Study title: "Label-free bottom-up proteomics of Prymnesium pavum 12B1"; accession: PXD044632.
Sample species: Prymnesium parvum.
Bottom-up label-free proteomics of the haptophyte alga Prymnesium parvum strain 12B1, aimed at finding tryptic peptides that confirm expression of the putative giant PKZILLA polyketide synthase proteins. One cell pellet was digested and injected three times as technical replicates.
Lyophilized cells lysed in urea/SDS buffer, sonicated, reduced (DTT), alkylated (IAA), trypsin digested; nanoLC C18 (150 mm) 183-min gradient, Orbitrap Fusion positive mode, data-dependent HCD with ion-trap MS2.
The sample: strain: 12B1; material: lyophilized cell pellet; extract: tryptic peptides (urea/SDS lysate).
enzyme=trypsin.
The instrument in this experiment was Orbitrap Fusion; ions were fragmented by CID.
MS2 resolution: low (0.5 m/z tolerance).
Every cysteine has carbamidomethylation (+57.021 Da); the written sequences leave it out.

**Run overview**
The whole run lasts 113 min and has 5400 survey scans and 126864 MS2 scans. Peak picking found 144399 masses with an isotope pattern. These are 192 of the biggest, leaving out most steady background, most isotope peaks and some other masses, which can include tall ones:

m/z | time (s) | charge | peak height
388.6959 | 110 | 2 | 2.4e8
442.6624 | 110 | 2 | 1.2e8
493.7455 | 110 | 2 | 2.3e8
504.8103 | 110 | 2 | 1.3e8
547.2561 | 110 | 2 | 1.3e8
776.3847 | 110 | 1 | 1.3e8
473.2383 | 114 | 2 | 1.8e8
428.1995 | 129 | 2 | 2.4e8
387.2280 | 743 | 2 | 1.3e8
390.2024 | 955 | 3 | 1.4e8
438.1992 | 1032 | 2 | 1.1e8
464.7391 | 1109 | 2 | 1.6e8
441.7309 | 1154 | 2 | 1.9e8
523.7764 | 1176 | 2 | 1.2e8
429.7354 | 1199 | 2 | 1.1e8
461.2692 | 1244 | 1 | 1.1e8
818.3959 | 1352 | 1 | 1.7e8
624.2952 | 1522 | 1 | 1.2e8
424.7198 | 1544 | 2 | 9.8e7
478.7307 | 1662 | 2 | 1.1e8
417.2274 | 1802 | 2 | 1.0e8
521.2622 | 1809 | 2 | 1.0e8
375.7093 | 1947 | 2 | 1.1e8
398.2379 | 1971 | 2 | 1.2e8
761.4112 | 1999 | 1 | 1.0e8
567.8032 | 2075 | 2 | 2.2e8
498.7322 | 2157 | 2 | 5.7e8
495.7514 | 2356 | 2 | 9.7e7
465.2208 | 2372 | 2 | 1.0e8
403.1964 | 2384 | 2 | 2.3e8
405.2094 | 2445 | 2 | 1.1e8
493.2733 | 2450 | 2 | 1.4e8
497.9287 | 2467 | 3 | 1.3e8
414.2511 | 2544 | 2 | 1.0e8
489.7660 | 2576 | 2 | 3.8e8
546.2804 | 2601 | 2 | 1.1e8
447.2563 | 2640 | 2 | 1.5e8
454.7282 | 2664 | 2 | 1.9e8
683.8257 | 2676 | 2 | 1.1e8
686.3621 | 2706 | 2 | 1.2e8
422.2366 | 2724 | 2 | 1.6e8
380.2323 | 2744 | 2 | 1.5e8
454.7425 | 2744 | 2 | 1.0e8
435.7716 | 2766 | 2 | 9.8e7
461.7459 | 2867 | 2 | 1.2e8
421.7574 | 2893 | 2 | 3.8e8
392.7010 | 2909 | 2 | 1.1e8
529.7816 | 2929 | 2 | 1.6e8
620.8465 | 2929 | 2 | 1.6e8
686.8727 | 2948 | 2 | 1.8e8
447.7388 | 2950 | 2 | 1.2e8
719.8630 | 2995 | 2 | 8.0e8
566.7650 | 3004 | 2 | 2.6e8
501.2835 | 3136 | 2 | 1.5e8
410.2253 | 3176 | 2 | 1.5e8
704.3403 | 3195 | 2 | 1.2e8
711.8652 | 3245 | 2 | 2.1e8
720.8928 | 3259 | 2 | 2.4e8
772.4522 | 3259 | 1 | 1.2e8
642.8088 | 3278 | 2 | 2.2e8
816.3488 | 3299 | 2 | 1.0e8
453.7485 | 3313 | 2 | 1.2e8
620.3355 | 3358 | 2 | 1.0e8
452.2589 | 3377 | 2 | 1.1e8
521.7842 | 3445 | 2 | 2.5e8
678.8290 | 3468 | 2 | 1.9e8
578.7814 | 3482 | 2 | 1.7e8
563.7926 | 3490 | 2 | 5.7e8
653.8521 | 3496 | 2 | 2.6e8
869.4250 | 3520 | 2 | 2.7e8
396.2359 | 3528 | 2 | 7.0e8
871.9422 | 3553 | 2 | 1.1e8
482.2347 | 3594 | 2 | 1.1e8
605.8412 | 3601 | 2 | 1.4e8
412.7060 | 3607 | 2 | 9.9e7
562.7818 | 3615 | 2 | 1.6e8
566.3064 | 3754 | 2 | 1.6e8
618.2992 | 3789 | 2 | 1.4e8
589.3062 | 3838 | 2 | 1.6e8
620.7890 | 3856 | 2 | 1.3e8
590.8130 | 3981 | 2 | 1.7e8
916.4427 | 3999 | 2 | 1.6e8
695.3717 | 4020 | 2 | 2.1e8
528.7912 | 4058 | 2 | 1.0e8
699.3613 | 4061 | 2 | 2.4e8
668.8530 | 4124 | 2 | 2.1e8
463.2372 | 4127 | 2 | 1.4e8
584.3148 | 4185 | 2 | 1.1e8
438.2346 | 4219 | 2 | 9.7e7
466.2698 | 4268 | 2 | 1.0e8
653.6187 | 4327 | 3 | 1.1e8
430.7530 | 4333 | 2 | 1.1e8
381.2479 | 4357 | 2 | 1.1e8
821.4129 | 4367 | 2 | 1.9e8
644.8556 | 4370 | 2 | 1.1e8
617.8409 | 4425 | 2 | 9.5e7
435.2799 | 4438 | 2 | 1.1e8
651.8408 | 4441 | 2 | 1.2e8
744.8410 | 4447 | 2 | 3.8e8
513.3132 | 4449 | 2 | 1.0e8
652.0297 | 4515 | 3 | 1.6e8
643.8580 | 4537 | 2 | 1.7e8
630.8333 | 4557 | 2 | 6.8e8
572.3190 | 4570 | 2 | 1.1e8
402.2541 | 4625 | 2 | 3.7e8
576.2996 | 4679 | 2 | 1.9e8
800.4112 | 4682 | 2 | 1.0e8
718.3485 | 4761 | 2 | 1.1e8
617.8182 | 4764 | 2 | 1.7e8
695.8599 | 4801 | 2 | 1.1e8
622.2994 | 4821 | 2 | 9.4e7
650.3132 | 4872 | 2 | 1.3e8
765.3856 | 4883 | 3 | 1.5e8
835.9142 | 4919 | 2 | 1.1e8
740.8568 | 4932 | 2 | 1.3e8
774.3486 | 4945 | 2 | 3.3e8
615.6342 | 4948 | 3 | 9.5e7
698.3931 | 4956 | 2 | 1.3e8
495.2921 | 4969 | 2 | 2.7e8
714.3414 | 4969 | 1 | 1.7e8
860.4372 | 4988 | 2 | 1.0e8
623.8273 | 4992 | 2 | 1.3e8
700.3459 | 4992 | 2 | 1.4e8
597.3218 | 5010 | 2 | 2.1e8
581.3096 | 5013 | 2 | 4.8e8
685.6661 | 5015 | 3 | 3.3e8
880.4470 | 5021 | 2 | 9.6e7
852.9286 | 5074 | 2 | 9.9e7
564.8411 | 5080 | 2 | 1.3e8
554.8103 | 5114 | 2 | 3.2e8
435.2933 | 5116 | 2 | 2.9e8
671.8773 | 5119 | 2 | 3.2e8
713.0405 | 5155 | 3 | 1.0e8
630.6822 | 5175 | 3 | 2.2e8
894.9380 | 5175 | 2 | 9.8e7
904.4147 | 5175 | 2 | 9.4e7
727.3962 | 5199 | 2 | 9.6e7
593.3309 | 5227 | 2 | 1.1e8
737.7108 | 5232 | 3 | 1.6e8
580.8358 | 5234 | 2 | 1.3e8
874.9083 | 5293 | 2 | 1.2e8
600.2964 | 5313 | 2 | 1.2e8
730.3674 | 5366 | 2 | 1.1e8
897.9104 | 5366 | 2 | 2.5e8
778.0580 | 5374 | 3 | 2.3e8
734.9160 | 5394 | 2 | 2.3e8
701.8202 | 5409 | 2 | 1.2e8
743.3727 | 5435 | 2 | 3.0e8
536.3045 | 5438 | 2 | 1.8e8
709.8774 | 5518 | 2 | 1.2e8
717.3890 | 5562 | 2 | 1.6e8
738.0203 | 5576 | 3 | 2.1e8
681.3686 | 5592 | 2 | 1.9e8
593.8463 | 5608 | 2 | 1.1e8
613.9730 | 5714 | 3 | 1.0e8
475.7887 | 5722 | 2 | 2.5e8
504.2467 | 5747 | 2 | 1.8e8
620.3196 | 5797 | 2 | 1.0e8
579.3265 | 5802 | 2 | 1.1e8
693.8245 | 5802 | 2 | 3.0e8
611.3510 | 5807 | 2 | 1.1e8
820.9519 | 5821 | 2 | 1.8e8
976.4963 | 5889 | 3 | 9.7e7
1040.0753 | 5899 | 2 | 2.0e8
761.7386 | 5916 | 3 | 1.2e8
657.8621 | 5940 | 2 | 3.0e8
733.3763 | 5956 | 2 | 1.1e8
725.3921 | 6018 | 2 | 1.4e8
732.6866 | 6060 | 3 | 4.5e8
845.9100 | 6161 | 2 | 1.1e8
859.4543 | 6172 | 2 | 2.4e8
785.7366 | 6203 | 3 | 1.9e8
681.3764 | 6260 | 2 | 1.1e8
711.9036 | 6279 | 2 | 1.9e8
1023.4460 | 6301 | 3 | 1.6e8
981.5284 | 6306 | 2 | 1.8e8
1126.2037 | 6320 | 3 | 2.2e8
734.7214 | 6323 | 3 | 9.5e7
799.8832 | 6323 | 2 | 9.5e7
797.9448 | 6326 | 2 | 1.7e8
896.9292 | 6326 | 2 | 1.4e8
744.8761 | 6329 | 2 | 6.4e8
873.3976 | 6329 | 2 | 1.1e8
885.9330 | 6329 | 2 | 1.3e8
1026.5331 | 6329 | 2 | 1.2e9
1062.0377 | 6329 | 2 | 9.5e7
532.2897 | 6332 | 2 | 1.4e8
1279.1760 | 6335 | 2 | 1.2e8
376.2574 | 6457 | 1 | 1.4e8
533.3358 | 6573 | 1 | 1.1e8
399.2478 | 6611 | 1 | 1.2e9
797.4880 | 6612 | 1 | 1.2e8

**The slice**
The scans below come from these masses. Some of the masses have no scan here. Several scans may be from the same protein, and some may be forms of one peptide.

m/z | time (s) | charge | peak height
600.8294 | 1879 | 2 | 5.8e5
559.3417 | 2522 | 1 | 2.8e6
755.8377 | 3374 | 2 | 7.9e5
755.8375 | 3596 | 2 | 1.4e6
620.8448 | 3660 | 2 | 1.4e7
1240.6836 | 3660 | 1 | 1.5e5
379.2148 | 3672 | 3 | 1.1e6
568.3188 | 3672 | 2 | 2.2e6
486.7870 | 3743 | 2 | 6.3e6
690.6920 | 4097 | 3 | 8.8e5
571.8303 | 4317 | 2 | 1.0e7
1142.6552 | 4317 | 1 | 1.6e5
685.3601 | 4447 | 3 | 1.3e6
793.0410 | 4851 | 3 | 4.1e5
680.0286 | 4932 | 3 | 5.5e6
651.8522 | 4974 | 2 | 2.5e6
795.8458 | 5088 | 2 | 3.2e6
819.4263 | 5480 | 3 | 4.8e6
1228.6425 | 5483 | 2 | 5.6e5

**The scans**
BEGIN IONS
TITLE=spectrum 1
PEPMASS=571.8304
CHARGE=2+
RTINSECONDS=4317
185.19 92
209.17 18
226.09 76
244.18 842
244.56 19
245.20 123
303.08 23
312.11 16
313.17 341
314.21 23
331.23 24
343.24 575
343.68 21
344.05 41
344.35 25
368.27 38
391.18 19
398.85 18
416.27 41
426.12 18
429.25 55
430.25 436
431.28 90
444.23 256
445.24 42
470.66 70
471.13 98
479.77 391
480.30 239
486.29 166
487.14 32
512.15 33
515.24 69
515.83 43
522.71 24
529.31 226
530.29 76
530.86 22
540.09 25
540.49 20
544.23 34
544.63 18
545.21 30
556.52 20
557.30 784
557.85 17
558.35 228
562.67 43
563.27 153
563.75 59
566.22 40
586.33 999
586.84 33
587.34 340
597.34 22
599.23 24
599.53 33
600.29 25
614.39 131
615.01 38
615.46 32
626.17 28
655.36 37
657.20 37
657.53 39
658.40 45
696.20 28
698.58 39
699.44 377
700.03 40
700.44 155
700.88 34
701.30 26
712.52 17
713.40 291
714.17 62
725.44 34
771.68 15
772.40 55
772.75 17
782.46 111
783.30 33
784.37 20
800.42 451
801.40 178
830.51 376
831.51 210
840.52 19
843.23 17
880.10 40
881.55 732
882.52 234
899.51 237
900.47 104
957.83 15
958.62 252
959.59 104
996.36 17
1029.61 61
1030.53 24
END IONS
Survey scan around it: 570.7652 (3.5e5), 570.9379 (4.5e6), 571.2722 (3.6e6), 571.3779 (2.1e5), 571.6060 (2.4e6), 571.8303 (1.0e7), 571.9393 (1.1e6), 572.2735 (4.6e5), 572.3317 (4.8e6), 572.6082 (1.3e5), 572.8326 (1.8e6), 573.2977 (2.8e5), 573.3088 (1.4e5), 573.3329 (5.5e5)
Peptide call: IAQMIGVSVPK (99%)
From: Aldehyde-alcohol dehydrogenase (AB1Y20_021658, A0AB34JLU9)
Fragment assignments: 185.19: b2, 244.18: y2, 313.17: b3, 343.24: y3, 416.27: a4, 430.25: y4, 431.28: y4 iso1, 444.23: b4, 445.24: b4 iso1, 479.77: y9^2, 529.31: y5, 530.29: y5 iso1, 557.30: b5, 586.33: y6, 597.34: b6-NH3, 614.39: b6, 699.44: y7, 713.40: b7, 772.40: a8, 782.46: b8-H2O, 783.30: b8-H2O iso1, 800.42: b8, 801.40: b8 iso1, 830.51: y8, 831.51: y8 iso1, 881.55: b9-H2O, 899.51: b9, 900.47: b9 iso1, 958.62: y9, 959.59: y9 iso1, 1029.61: y10, 1030.53: y10 iso1

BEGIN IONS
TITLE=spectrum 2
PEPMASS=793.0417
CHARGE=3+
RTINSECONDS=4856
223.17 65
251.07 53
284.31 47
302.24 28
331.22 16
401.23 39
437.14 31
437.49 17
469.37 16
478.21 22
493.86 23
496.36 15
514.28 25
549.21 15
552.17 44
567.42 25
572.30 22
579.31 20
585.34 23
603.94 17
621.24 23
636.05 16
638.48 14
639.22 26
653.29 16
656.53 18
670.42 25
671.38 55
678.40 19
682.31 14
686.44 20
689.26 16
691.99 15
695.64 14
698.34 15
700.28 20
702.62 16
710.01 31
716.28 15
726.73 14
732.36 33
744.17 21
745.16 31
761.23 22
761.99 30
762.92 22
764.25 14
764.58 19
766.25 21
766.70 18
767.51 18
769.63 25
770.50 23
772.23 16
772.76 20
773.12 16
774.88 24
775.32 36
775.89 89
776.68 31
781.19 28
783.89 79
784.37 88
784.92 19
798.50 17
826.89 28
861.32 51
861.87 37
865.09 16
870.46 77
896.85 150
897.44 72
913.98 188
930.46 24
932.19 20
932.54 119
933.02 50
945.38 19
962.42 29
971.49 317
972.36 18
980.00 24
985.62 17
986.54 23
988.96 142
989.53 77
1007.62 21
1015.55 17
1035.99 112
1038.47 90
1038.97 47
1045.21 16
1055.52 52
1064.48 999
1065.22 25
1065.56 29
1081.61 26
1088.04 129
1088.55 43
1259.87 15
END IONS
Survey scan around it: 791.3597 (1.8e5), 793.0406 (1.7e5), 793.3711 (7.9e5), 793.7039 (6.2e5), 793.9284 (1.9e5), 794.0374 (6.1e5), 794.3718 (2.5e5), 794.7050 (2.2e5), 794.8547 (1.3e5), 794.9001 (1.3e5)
Peptide call: TTVVLAAEETGVGEEFPM[+15.9949]SHEK (99%)
From: Aldehyde-alcohol dehydrogenase (AB1Y20_021658, A0AB34JLU9)
Fragment assignments: 302.24: b3, 401.23: b4, 514.28: b5, 567.42: b6-H2O, 585.34: b6, 732.36: y13^2, 861.32: y15^2, 896.85: y16^2, 932.54: y17^2, 988.96: y18^2, 1038.47: y19^2, 1088.04: y20^2

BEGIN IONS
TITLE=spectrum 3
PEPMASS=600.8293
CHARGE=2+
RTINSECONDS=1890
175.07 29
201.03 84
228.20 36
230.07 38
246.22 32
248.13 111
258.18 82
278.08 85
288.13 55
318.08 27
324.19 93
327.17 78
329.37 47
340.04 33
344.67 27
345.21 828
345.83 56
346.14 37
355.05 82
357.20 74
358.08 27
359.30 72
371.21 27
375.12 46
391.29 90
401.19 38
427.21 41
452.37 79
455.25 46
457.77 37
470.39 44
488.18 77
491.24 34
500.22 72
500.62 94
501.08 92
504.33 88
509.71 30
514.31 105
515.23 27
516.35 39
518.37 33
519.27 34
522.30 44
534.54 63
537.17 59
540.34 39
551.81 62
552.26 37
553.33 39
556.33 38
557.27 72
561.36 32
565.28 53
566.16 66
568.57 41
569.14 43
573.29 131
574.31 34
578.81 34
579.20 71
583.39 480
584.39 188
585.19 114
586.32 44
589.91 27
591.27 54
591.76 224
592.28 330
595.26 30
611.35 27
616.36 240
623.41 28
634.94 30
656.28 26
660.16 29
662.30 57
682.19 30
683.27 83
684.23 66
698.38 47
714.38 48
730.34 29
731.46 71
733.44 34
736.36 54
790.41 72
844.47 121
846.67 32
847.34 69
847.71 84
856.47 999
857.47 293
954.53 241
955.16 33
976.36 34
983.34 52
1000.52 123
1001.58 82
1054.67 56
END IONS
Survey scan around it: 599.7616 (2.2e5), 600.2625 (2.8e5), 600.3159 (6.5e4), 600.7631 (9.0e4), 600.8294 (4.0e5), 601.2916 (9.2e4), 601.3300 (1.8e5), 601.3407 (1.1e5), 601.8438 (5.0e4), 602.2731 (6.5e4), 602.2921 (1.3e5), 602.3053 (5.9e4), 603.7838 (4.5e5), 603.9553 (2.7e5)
Peptide call: TVGVIDRDPTK (99%)
From: a variant or close relative of Aldehyde-alcohol dehydrogenase (AB1Y20_021658, A0AB34JLU9)
Fragment assignments: 201.03: b2, 248.13: y2, 258.18: b3, 327.17: y3-H2O, 345.21: y3, 357.20: b4, 452.37: b5-H2O, 470.39: b5, 501.08: y9^2, 592.28: p-H2O^2, 616.36: y5, 714.38: y6-NH3, 731.46: y6, 844.47: y7, 856.47: b8, 857.47: b8 iso1, 1000.52: y9, 1001.58: y9 iso1

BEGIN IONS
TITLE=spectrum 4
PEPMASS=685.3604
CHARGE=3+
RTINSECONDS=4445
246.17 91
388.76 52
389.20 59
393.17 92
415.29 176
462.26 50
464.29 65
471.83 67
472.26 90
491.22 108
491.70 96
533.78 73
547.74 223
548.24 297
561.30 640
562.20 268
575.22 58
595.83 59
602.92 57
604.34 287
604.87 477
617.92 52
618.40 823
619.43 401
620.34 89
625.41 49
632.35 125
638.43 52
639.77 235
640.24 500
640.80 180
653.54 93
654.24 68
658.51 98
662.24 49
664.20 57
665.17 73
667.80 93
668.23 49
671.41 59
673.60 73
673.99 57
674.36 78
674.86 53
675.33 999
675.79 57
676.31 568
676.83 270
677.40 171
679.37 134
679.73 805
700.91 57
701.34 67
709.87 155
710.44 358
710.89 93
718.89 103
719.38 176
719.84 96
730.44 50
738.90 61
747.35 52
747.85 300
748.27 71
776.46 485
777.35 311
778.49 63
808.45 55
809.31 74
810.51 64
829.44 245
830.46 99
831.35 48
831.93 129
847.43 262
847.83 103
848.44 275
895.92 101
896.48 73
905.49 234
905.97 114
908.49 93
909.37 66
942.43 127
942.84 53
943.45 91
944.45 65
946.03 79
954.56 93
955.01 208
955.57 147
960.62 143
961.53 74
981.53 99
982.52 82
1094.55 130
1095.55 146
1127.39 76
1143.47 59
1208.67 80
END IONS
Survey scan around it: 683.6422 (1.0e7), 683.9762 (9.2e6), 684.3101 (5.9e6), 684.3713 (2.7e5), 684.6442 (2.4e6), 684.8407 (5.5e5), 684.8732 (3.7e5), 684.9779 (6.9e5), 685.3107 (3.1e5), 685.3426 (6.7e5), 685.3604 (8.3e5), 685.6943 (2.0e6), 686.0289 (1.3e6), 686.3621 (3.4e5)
Peptide call: VMTHPSTNILLATGGPAM[+15.9949]VK (99%)
From: Aldehyde-alcohol dehydrogenase (AB1Y20_021658, A0AB34JLU9)
Fragment assignments: 246.17: y2, 388.76: y8^2, 393.17: y3, 464.29: y4, 491.22: b9^2, 547.74: b10^2, 561.30: y5, 562.20: y5 iso1, 604.34: b11^2, 618.40: y6, 619.43: y6 iso1, 640.24: b12^2, 675.33: y7, 679.73: p-H2O^3, 701.34: y14^2, 709.87: b14-H2O^2, 719.38: b14^2, 747.85: b15^2, 776.46: y8, 777.35: y8 iso1, 829.44: y9-H2O, 830.46: y9-H2O iso1, 831.93: b17^2, 847.43: y9, 895.92: b18-H2O^2, 954.56: b19^2, 960.62: y10, 961.53: y10 iso1, 981.53: b9, 1094.55: b10

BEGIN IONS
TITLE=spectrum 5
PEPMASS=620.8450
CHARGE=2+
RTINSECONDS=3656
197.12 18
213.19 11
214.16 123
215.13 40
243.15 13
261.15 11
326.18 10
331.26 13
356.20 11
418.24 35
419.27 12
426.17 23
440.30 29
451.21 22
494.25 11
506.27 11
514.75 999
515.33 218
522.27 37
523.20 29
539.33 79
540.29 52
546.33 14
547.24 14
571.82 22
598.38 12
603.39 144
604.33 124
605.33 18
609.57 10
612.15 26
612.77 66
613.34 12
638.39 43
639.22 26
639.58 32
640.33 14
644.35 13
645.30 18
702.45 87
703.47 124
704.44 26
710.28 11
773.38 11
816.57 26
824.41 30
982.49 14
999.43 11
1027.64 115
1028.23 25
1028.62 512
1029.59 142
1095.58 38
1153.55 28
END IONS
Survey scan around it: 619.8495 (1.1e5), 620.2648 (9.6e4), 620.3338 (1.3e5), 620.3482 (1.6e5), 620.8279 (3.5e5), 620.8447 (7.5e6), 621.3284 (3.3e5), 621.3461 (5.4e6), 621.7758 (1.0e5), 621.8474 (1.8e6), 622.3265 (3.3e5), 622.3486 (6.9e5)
Peptide call: VNPDIVGQSALK (99%)
From: Aldehyde-alcohol dehydrogenase (AB1Y20_021658, A0AB34JLU9)
Fragment assignments: 214.16: b2, 331.26: y3, 418.24: y4, 419.27: y4 iso1, 426.17: b4, 514.75: y10^2, 522.27: b5-NH3, 539.33: b5, 546.33: y5, 603.39: y6, 638.39: b6, 702.45: y7, 1027.64: y10

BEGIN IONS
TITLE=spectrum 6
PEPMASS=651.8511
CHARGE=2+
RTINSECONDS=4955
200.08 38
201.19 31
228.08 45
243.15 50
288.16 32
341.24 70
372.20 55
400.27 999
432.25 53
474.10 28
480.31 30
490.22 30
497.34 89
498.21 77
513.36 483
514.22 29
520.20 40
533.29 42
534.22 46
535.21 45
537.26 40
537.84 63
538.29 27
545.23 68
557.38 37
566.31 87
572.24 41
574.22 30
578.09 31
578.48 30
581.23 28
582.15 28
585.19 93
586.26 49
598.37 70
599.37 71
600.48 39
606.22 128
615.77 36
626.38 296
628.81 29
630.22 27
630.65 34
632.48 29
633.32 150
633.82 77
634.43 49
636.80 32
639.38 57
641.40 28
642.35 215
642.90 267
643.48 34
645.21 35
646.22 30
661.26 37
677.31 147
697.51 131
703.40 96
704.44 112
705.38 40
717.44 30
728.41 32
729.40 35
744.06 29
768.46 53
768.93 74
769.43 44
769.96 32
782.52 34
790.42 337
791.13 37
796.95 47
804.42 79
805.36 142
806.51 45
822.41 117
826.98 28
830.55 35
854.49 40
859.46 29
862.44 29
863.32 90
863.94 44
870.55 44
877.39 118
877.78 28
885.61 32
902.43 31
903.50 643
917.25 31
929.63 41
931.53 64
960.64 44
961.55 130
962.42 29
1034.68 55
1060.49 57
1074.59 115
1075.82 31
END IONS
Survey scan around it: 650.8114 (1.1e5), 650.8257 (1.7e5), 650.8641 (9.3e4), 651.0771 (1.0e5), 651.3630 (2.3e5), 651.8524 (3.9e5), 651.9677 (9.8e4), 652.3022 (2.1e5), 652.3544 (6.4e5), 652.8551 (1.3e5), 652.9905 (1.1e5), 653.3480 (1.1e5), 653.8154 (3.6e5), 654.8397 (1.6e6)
Peptide call: IEEYAALIPAGR (99%)
From: a variant or close relative of Aldehyde-alcohol dehydrogenase (AB1Y20_021658, A0AB34JLU9)
Fragment assignments: 243.15: b2, 372.20: b3, 400.27: y4, 513.36: y5, 514.22: y5 iso1, 606.22: b5, 626.38: y6, 642.90: p-H2O^2, 677.31: b6, 697.51: y7, 768.46: y8, 790.42: b7, 903.50: b8, 931.53: y9

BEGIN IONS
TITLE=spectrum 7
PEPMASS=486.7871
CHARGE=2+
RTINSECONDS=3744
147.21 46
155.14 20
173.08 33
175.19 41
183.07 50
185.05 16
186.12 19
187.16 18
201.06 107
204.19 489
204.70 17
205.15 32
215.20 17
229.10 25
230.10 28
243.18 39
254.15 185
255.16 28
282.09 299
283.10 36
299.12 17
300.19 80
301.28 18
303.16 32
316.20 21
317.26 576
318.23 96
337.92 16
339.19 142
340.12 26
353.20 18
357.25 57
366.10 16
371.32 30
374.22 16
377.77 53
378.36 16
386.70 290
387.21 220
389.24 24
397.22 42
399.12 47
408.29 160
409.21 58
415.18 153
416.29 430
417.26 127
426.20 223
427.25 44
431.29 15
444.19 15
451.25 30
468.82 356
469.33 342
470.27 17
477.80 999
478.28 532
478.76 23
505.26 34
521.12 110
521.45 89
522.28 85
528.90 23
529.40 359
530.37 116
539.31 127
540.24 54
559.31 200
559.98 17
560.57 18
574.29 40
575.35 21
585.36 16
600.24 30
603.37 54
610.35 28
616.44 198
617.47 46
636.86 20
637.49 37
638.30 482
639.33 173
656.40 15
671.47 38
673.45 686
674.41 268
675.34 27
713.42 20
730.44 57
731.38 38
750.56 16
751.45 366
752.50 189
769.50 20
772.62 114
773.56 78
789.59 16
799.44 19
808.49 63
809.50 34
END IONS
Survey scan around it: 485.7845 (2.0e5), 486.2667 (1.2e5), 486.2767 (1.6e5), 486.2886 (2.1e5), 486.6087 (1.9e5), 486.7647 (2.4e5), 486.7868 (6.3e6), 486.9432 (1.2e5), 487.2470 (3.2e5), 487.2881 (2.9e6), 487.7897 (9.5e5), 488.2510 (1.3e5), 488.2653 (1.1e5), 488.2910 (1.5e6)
Peptide call: EAVGSIVLGK (99%)
From: Aldehyde-alcohol dehydrogenase (AB1Y20_021658, A0AB34JLU9)
Fragment assignments: 147.21: y1, 173.08: a2, 183.07: b2-H2O, 201.06: b2, 204.19: y2, 282.09: b3-H2O, 317.26: y3, 339.19: b4-H2O, 357.25: b4, 386.70: y8^2, 416.29: y4, 417.26: y4 iso1, 426.20: b5-H2O, 427.25: b5-H2O iso1, 477.80: p-H2O^2, 529.40: y5, 530.37: y5 iso1, 539.31: b6-H2O, 540.24: b6-H2O iso1, 616.44: y6, 617.47: y6 iso1, 673.45: y7, 674.41: y7 iso1, 751.45: b8-H2O, 752.50: b8-H2O iso1, 769.50: b8, 772.62: y8, 808.49: b9-H2O, 809.50: b9-H2O iso1

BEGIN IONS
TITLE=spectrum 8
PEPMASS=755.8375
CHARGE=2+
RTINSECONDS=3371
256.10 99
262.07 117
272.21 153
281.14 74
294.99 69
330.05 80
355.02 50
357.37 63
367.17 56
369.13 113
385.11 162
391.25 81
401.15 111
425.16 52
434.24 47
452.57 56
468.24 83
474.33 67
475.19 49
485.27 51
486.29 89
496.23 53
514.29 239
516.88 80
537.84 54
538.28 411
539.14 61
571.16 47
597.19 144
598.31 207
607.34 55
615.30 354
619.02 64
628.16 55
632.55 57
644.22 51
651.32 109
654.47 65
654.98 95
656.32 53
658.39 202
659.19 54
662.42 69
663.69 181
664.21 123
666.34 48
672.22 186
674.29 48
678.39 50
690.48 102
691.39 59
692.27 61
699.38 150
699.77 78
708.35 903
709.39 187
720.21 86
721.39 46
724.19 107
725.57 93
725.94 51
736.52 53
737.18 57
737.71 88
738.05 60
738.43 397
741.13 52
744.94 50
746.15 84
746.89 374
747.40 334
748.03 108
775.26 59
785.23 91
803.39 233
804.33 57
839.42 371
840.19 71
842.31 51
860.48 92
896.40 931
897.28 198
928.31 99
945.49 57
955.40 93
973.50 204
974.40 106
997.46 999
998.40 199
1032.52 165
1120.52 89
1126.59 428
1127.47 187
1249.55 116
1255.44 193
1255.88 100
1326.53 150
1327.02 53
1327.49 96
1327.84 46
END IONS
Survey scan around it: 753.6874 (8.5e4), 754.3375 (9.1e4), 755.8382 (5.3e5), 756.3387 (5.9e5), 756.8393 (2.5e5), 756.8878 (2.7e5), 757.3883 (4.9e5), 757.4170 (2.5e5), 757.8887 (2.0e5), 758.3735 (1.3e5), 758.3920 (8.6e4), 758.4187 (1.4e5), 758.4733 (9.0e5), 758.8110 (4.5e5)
Peptide call: LAAEETGMGLM[+15.9949]EDK (99%)
From: Aldehyde-alcohol dehydrogenase (AB1Y20_021658, A0AB34JLU9)
Fragment assignments: 256.10: b3, 262.07: y2, 357.37: a4, 367.17: b4-H2O, 385.11: b4, 391.25: y3, 486.29: a5, 496.23: b5-H2O, 514.29: b5, 538.28: y4, 539.14: y4 iso1, 615.30: b6, 651.32: y5, 654.47: b7-H2O, 672.22: b7, 699.38: y13^2, 708.35: y6, 709.39: y6 iso1, 746.89: p-H2O^2, 803.39: b8, 804.33: b8 iso1, 839.42: y7, 842.31: b9-H2O, 860.48: b9, 896.40: y8, 897.28: y8 iso1, 945.49: a10, 955.40: b10-H2O, 973.50: b10, 974.40: b10 iso1, 997.46: y9, 998.40: y9 iso1, 1120.52: b11, 1126.59: y10, 1127.47: y10 iso1, 1249.55: b12, 1255.44: y11, 1326.53: y12

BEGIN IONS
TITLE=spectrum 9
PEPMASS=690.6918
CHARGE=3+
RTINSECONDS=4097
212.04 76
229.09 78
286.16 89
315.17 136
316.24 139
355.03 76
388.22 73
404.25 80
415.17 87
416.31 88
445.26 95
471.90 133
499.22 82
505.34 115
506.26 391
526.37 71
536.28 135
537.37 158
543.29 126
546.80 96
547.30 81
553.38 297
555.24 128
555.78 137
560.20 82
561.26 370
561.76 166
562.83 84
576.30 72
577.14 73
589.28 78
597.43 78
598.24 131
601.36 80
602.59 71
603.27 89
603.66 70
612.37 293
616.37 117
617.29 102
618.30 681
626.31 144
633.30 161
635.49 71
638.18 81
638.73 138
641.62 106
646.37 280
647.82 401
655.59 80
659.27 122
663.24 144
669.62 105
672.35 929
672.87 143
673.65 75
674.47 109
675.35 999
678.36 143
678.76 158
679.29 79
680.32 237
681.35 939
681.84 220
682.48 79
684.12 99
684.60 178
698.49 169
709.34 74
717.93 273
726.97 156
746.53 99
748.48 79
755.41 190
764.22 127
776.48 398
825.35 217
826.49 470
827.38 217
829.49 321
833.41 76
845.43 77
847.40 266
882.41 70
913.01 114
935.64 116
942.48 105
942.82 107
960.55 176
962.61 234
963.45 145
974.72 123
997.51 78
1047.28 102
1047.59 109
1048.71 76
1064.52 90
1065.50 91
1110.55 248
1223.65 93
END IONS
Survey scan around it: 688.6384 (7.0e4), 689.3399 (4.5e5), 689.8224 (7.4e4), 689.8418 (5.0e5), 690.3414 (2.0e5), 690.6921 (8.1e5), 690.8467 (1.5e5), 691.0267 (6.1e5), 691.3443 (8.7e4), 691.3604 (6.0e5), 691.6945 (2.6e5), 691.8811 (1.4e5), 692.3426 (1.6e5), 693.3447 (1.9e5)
Against scan 4, the neutral mass is about 15.99 Da heavier. The peaks in common include scan 4's y5, y6, y7, y8, y9 and y10. Moved by the same mass, divided by the ion's charge: that scan's b9 to 997.51, b9^2 to 499.22, b10 to 1110.55, b10^2 to 555.78, b11^2 to 612.37.
Peptide call: VM[+15.9949]THPSTNILLATGGPAM[+15.9949]VK (99%)
From: Aldehyde-alcohol dehydrogenase (AB1Y20_021658, A0AB34JLU9)
Fragment assignments: 499.22: b9^2, 537.37: y11^2, 543.29: y5-H2O, 546.80: b10-H2O^2, 555.78: b10^2, 561.26: y5, 612.37: b11^2, 618.30: y6, 647.82: b12^2, 675.35: y7, 698.49: b13^2, 726.97: b14^2, 746.53: b15-H2O^2, 755.41: b15^2, 776.48: y8, 847.40: y9, 960.55: y10, 962.61: b19^2, 997.51: b9, 1110.55: b10, 1223.65: b11

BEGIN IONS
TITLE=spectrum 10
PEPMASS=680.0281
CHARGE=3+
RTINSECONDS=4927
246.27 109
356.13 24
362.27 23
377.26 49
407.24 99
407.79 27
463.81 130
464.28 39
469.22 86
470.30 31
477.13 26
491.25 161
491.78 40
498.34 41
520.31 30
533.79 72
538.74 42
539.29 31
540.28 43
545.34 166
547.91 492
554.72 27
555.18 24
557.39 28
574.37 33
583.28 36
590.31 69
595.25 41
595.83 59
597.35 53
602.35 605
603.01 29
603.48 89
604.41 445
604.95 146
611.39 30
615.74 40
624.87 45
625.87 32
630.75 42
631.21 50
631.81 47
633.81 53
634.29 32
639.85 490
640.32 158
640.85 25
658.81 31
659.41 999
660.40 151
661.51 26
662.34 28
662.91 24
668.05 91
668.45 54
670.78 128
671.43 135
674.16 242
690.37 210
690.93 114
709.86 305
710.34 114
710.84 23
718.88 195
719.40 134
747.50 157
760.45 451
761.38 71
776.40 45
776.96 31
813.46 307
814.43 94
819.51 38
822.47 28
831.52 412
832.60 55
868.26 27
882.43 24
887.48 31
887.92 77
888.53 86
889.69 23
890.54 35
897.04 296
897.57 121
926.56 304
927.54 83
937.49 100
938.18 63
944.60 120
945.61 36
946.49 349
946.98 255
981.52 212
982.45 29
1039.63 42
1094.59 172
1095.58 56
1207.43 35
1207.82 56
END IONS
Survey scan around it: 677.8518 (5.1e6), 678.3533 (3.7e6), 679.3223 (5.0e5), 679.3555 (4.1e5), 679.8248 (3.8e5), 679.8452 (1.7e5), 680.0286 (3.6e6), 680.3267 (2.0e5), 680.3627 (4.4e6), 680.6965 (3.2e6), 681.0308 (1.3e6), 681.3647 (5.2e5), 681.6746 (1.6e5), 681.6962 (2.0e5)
Relative to scan 4, this peptide measures about 16.00 Da lighter. Shared peaks include scan 4's b9^2, b10, b10^2, b11^2, b12^2, b14^2, b15^2 and y2. Moved by the same mass, divided by the ion's charge: scan 4's b19^2 to 946.49, y3 to 377.26, y5 to 545.34, y6 to 602.35, y7 to 659.41.
Peptide call: VMTHPSTNILLATGGPAMVK (99%)
From: Aldehyde-alcohol dehydrogenase (AB1Y20_021658, A0AB34JLU9)
Fragment assignments: 246.27: y2, 377.26: y3, 463.81: y10-H2O^2, 469.22: b4, 470.30: b4 iso1, 491.25: b9^2, 545.34: y5, 547.91: b10^2, 602.35: y6, 604.41: b11^2, 639.85: b12^2, 659.41: y7, 660.40: y7 iso1, 674.16: p-H2O^3, 690.37: b13^2, 709.86: b14-H2O^2, 718.88: b14^2, 747.50: b15^2, 760.45: y8, 761.38: y8 iso1, 813.46: y9-H2O, 831.52: y9, 832.60: y9 iso1, 897.04: b18^2, 937.49: b19-H2O^2, 944.60: y10, 945.61: y10 iso1, 946.49: b19^2, 981.52: b9, 982.45: b9 iso1, 1039.63: y11-H2O, 1094.59: b10, 1095.58: b10 iso1, 1207.82: b11

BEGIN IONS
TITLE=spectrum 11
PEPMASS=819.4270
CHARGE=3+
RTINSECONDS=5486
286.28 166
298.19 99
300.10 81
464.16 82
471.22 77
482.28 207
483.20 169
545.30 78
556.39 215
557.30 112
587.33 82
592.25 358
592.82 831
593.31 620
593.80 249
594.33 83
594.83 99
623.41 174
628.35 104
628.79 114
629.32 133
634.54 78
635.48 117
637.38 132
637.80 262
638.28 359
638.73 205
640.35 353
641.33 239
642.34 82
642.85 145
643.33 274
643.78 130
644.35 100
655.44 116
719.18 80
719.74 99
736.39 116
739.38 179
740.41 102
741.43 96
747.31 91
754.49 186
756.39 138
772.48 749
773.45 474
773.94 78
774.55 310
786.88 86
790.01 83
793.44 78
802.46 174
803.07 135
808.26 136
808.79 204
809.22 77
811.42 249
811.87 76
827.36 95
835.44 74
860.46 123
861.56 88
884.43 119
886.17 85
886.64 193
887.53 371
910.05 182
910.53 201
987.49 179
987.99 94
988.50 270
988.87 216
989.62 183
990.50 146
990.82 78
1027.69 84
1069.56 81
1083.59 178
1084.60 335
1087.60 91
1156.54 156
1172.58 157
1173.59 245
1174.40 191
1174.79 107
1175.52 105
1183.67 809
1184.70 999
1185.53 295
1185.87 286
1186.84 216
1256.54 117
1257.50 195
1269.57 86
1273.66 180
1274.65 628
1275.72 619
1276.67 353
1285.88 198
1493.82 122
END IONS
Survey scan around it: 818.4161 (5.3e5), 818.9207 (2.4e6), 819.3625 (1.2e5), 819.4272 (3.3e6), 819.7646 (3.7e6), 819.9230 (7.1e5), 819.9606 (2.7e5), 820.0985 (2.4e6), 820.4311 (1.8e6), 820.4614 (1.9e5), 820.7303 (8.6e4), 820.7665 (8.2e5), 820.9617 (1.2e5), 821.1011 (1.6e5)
Peptide call: IATPVGTVCCITPVTNPTATAIAK (90%)
From: Aldehyde-alcohol dehydrogenase (AB1Y20_021658, A0AB34JLU9)
Fragment assignments: 286.28: b3, 482.28: b5, 556.39: y6-H2O, 592.82: y12^2, 637.38: b12^2, 640.35: b7, 643.33: y13^2, 739.38: b8, 740.41: b8 iso1, 754.49: y8-H2O, 772.48: y8, 773.45: y8 iso1, 886.64: y9, 987.49: y10, 988.50: y19^2, 1069.56: y11-NH3, 1172.58: b11, 1183.67: y12, 1273.66: b12

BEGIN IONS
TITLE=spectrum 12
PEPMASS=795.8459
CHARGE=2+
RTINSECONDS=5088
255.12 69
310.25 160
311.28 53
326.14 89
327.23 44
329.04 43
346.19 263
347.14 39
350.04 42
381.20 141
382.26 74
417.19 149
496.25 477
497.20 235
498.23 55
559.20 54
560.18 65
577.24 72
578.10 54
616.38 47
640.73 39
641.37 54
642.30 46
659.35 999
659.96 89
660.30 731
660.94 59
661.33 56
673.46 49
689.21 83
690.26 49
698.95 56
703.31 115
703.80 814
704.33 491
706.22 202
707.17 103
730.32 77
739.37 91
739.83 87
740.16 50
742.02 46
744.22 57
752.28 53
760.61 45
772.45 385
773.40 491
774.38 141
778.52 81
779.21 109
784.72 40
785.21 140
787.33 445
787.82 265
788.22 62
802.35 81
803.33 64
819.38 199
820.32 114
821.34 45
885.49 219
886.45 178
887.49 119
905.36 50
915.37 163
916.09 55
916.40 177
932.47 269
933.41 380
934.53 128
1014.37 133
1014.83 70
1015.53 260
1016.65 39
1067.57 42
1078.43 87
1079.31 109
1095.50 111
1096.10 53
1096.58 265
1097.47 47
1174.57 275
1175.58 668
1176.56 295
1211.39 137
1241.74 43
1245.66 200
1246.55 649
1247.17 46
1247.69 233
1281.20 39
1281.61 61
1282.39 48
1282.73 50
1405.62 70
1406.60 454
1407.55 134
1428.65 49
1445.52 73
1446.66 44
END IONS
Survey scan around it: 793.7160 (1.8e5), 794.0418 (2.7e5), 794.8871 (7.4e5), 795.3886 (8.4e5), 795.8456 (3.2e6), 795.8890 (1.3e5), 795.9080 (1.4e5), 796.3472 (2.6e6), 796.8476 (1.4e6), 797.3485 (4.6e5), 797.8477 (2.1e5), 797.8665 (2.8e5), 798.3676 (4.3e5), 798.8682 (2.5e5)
Peptide call: NACACELIYDAYK (99%)
From: Aldehyde-alcohol dehydrogenase (AB1Y20_021658, A0AB34JLU9)
Fragment assignments: 310.25: y2, 346.19: b3, 381.20: y3, 417.19: b4, 496.25: y4, 559.20: b5-H2O, 560.18: b5-NH3, 577.24: b5, 641.37: y5-H2O, 659.35: y5, 689.21: b6-NH3, 703.80: y11^2, 706.22: b6, 707.17: b6 iso1, 772.45: y6, 787.33: p-H2O^2, 802.35: b7-NH3, 819.38: b7, 820.32: b7 iso1, 885.49: y7, 915.37: b8-NH3, 932.47: b8, 1067.57: a9, 1078.43: b9-NH3, 1095.50: b9, 1174.57: y9, 1245.66: y10, 1281.61: b11, 1405.62: y11

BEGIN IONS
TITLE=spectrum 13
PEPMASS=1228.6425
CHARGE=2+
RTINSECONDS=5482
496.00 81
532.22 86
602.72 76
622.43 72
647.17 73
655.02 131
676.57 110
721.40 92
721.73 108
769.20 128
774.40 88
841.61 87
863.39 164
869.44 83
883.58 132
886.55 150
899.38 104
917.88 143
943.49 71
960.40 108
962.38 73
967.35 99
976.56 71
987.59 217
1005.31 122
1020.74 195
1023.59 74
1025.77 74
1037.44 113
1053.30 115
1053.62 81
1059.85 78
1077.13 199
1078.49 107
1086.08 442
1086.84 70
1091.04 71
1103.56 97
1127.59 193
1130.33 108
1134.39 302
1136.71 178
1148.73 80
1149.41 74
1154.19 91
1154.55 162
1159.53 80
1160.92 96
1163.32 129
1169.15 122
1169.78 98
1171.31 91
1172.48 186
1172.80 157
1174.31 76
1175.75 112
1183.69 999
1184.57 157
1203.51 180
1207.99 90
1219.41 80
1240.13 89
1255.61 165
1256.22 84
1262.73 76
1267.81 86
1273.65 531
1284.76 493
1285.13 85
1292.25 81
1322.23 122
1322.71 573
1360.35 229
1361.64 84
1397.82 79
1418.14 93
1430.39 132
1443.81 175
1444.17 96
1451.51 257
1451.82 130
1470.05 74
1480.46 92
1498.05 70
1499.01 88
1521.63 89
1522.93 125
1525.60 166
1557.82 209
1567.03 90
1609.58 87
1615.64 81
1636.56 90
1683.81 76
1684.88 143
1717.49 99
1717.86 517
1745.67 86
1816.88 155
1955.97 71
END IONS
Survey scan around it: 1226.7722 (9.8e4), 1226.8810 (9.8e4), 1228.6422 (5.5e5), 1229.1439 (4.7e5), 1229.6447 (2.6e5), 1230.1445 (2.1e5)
The same neutral mass as scan 11, at another charge and at about the same time. The peaks in common include scan 11's b12, y9, y10 and y12.
Peptide call: IATPVGTVCCITPVTNPTATAIAK (99%)
From: Aldehyde-alcohol dehydrogenase (AB1Y20_021658, A0AB34JLU9)
Fragment assignments: 622.43: b7-H2O, 721.40: b8-H2O, 886.55: y9, 899.38: b9, 987.59: y10, 1086.08: y21^2, 1136.71: y22^2, 1154.55: b11-H2O, 1172.48: b11 or y23^2, 1183.69: y12, 1184.57: y12 iso1, 1255.61: b12-H2O, 1273.65: b12, 1284.76: y13, 1397.82: y14, 1451.82: b14-H2O, 1557.82: y15, 1684.88: b16, 1717.86: y16, 1816.88: y17

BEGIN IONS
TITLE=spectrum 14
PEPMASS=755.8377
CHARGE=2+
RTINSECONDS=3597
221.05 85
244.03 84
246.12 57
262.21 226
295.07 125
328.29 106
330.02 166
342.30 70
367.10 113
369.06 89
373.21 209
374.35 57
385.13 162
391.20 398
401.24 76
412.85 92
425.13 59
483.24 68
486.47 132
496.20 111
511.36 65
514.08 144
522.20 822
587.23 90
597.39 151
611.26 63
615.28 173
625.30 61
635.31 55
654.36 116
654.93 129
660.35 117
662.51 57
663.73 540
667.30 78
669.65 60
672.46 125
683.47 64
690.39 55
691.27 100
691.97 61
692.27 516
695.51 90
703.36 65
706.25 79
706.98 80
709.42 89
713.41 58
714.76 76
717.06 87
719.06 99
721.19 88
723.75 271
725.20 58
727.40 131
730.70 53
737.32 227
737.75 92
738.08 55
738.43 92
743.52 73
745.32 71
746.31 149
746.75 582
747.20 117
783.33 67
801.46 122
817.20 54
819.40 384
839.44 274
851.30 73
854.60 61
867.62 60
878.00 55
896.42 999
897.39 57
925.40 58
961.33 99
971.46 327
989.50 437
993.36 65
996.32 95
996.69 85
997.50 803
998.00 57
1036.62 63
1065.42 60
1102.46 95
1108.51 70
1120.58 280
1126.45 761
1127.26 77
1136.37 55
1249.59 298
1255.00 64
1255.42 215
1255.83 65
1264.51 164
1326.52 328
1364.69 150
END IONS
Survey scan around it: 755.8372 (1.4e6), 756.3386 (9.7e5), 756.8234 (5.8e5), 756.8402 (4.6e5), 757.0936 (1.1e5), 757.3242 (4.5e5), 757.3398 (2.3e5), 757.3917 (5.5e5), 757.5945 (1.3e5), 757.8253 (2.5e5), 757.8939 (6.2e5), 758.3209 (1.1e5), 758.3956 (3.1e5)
Same precursor as scan 8, but 4 min later. A modification may sit on another residue here, which would move the fragments between the two sites. The peaks in common include scan 8's y2, y3, y7, y8, y9, y10, y11 and y12.
Peptide call: LAAEETGM[+15.9949]GLMEDK (99%)
From: Aldehyde-alcohol dehydrogenase (AB1Y20_021658, A0AB34JLU9)
Fragment assignments: 262.21: y2, 373.21: y3-H2O, 374.35: y3-H2O iso1, 385.13: b4, 391.20: y3, 496.20: b5-H2O, 522.20: y4, 587.23: a6, 597.39: b6-H2O, 615.28: b6, 635.31: y5, 654.36: b7-H2O, 663.73: y12^2, 672.46: b7, 692.27: y6, 746.75: p-H2O^2, 801.46: b8-H2O, 819.40: b8, 839.44: y7, 896.42: y8, 897.39: y8 iso1, 971.46: b10-H2O, 989.50: b10, 997.50: y9, 1102.46: b11-H2O, 1108.51: y10-H2O, 1120.58: b11, 1126.45: y10, 1127.26: y10 iso1, 1249.59: b12, 1255.42: y11, 1326.52: y12, 1364.69: b13

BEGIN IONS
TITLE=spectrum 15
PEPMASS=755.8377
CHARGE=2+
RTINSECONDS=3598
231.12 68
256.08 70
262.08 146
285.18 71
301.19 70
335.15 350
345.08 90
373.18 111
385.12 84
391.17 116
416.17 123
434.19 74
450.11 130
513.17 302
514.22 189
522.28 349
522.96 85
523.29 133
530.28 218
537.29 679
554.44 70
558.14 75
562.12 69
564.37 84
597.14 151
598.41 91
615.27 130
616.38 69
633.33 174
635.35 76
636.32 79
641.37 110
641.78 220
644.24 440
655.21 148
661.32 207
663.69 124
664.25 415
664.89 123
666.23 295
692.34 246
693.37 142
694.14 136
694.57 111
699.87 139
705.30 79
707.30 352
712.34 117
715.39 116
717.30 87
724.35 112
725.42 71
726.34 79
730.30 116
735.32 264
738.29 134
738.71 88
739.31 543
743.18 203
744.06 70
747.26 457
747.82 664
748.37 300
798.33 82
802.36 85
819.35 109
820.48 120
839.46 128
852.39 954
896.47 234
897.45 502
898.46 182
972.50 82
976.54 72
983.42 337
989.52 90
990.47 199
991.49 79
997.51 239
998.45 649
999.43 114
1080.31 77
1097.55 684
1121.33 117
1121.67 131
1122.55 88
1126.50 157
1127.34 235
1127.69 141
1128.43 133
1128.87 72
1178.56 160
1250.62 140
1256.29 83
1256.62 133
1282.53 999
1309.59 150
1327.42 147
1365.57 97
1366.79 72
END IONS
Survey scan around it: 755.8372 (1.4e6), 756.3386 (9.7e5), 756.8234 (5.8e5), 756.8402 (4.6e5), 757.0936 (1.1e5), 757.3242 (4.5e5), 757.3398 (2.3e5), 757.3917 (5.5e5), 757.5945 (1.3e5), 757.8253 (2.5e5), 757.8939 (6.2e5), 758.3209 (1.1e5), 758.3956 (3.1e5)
The same precursor as scan 14 and at about the same time. Recurring here: scan 14's y3, y4, y5, y6, y7, y8, y9 and y10.
Peptide call: LAAEETGM[+15.9949]GLMEDK (90%)
From: Aldehyde-alcohol dehydrogenase (AB1Y20_021658, A0AB34JLU9)
Fragment assignments: 256.08: b3, 262.08: y2, 373.18: y3-H2O, 385.12: b4, 391.17: y3, 522.28: y4, 615.27: b6, 616.38: b6 iso1, 635.35: y5, 664.25: y12^2, 692.34: y6, 693.37: y6 iso1, 747.26: p-H2O^2, 747.82: p-NH3^2, 819.35: b8, 839.46: y7, 896.47: y8, 989.52: b10, 997.51: y9, 1126.50: y10, 1309.59: y12-NH3

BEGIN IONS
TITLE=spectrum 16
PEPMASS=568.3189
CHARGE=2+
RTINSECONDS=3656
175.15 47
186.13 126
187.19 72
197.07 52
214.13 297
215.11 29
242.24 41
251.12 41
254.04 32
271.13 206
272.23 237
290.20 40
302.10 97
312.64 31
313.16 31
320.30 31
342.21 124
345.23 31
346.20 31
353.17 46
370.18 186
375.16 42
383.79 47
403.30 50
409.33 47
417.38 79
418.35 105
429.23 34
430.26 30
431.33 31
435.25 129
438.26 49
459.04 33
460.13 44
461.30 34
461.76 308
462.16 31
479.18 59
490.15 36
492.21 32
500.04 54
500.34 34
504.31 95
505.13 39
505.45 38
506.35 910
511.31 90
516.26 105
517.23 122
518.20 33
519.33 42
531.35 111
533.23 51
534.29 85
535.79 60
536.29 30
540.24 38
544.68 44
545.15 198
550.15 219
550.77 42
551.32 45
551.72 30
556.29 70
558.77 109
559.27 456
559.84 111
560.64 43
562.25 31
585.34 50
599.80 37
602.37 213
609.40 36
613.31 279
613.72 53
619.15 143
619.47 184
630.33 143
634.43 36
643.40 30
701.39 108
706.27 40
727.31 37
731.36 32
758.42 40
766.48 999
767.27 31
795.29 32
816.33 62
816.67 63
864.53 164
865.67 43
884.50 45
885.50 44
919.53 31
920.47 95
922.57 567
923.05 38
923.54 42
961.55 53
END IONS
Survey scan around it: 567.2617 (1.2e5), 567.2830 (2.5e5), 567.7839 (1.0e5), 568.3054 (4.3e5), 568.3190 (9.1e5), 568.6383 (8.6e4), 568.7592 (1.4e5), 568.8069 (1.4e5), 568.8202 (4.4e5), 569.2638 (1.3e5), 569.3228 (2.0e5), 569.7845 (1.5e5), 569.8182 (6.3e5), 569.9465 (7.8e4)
Peptide call: NVGVFLPHPR (99%)
From: Aldehyde-alcohol dehydrogenase (AB1Y20_021658, A0AB34JLU9)
Fragment assignments: 175.15: y1, 186.13: a2, 197.07: b2-NH3, 214.13: b2, 271.13: b3, 272.23: y2, 342.21: a4, 353.17: b4-NH3, 370.18: b4, 409.33: y3, 461.76: y8^2, 500.34: b5-NH3, 506.35: y4, 511.31: y9^2, 517.23: b5, 518.20: b5 iso1, 559.27: p-H2O^2, 602.37: y5-NH3 or a6, 613.31: b6-NH3, 619.47: y5, 630.33: b6, 766.48: y6, 864.53: b8, 922.57: y8, 961.55: b9

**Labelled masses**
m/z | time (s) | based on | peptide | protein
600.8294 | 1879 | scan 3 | TVGVIDRDPTK | a variant or close relative of Aldehyde-alcohol dehydrogenase (A0AB34JLU9)
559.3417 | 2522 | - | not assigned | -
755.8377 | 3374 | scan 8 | LAAEETGMGLM[+15.9949]EDK | Aldehyde-alcohol dehydrogenase (A0AB34JLU9)
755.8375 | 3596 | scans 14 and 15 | LAAEETGM[+15.9949]GLMEDK | Aldehyde-alcohol dehydrogenase (A0AB34JLU9)
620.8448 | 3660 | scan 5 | VNPDIVGQSALK | Aldehyde-alcohol dehydrogenase (A0AB34JLU9)
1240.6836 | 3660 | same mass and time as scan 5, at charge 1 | VNPDIVGQSALK | Aldehyde-alcohol dehydrogenase (A0AB34JLU9)
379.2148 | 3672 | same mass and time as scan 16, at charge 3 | NVGVFLPHPR | Aldehyde-alcohol dehydrogenase (A0AB34JLU9)
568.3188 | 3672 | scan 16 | NVGVFLPHPR | Aldehyde-alcohol dehydrogenase (A0AB34JLU9)
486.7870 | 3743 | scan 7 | EAVGSIVLGK | Aldehyde-alcohol dehydrogenase (A0AB34JLU9)
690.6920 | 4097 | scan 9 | VM[+15.9949]THPSTNILLATGGPAM[+15.9949]VK | Aldehyde-alcohol dehydrogenase (A0AB34JLU9)
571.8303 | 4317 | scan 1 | IAQMIGVSVPK | Aldehyde-alcohol dehydrogenase (A0AB34JLU9)
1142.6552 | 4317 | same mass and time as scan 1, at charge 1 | IAQMIGVSVPK | Aldehyde-alcohol dehydrogenase (A0AB34JLU9)
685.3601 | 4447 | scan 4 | VMTHPSTNILLATGGPAM[+15.9949]VK | Aldehyde-alcohol dehydrogenase (A0AB34JLU9)
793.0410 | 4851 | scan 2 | TTVVLAAEETGVGEEFPM[+15.9949]SHEK | Aldehyde-alcohol dehydrogenase (A0AB34JLU9)
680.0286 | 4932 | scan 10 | VMTHPSTNILLATGGPAMVK | Aldehyde-alcohol dehydrogenase (A0AB34JLU9)
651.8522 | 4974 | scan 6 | IEEYAALIPAGR | a variant or close relative of Aldehyde-alcohol dehydrogenase (A0AB34JLU9)
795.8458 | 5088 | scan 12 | NACACELIYDAYK | Aldehyde-alcohol dehydrogenase (A0AB34JLU9)
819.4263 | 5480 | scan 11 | IATPVGTVCCITPVTNPTATAIAK | Aldehyde-alcohol dehydrogenase (A0AB34JLU9)
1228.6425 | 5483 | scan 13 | IATPVGTVCCITPVTNPTATAIAK | Aldehyde-alcohol dehydrogenase (A0AB34JLU9)

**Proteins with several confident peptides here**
- Scans 1, 2, 3, 4, 5, 6, 7, 8, 9, 10, 11, 12, 13, 14, 15 and 16: 11 peptides of Aldehyde-alcohol dehydrogenase (AB1Y20_021658, A0AB34JLU9) or of its close relatives.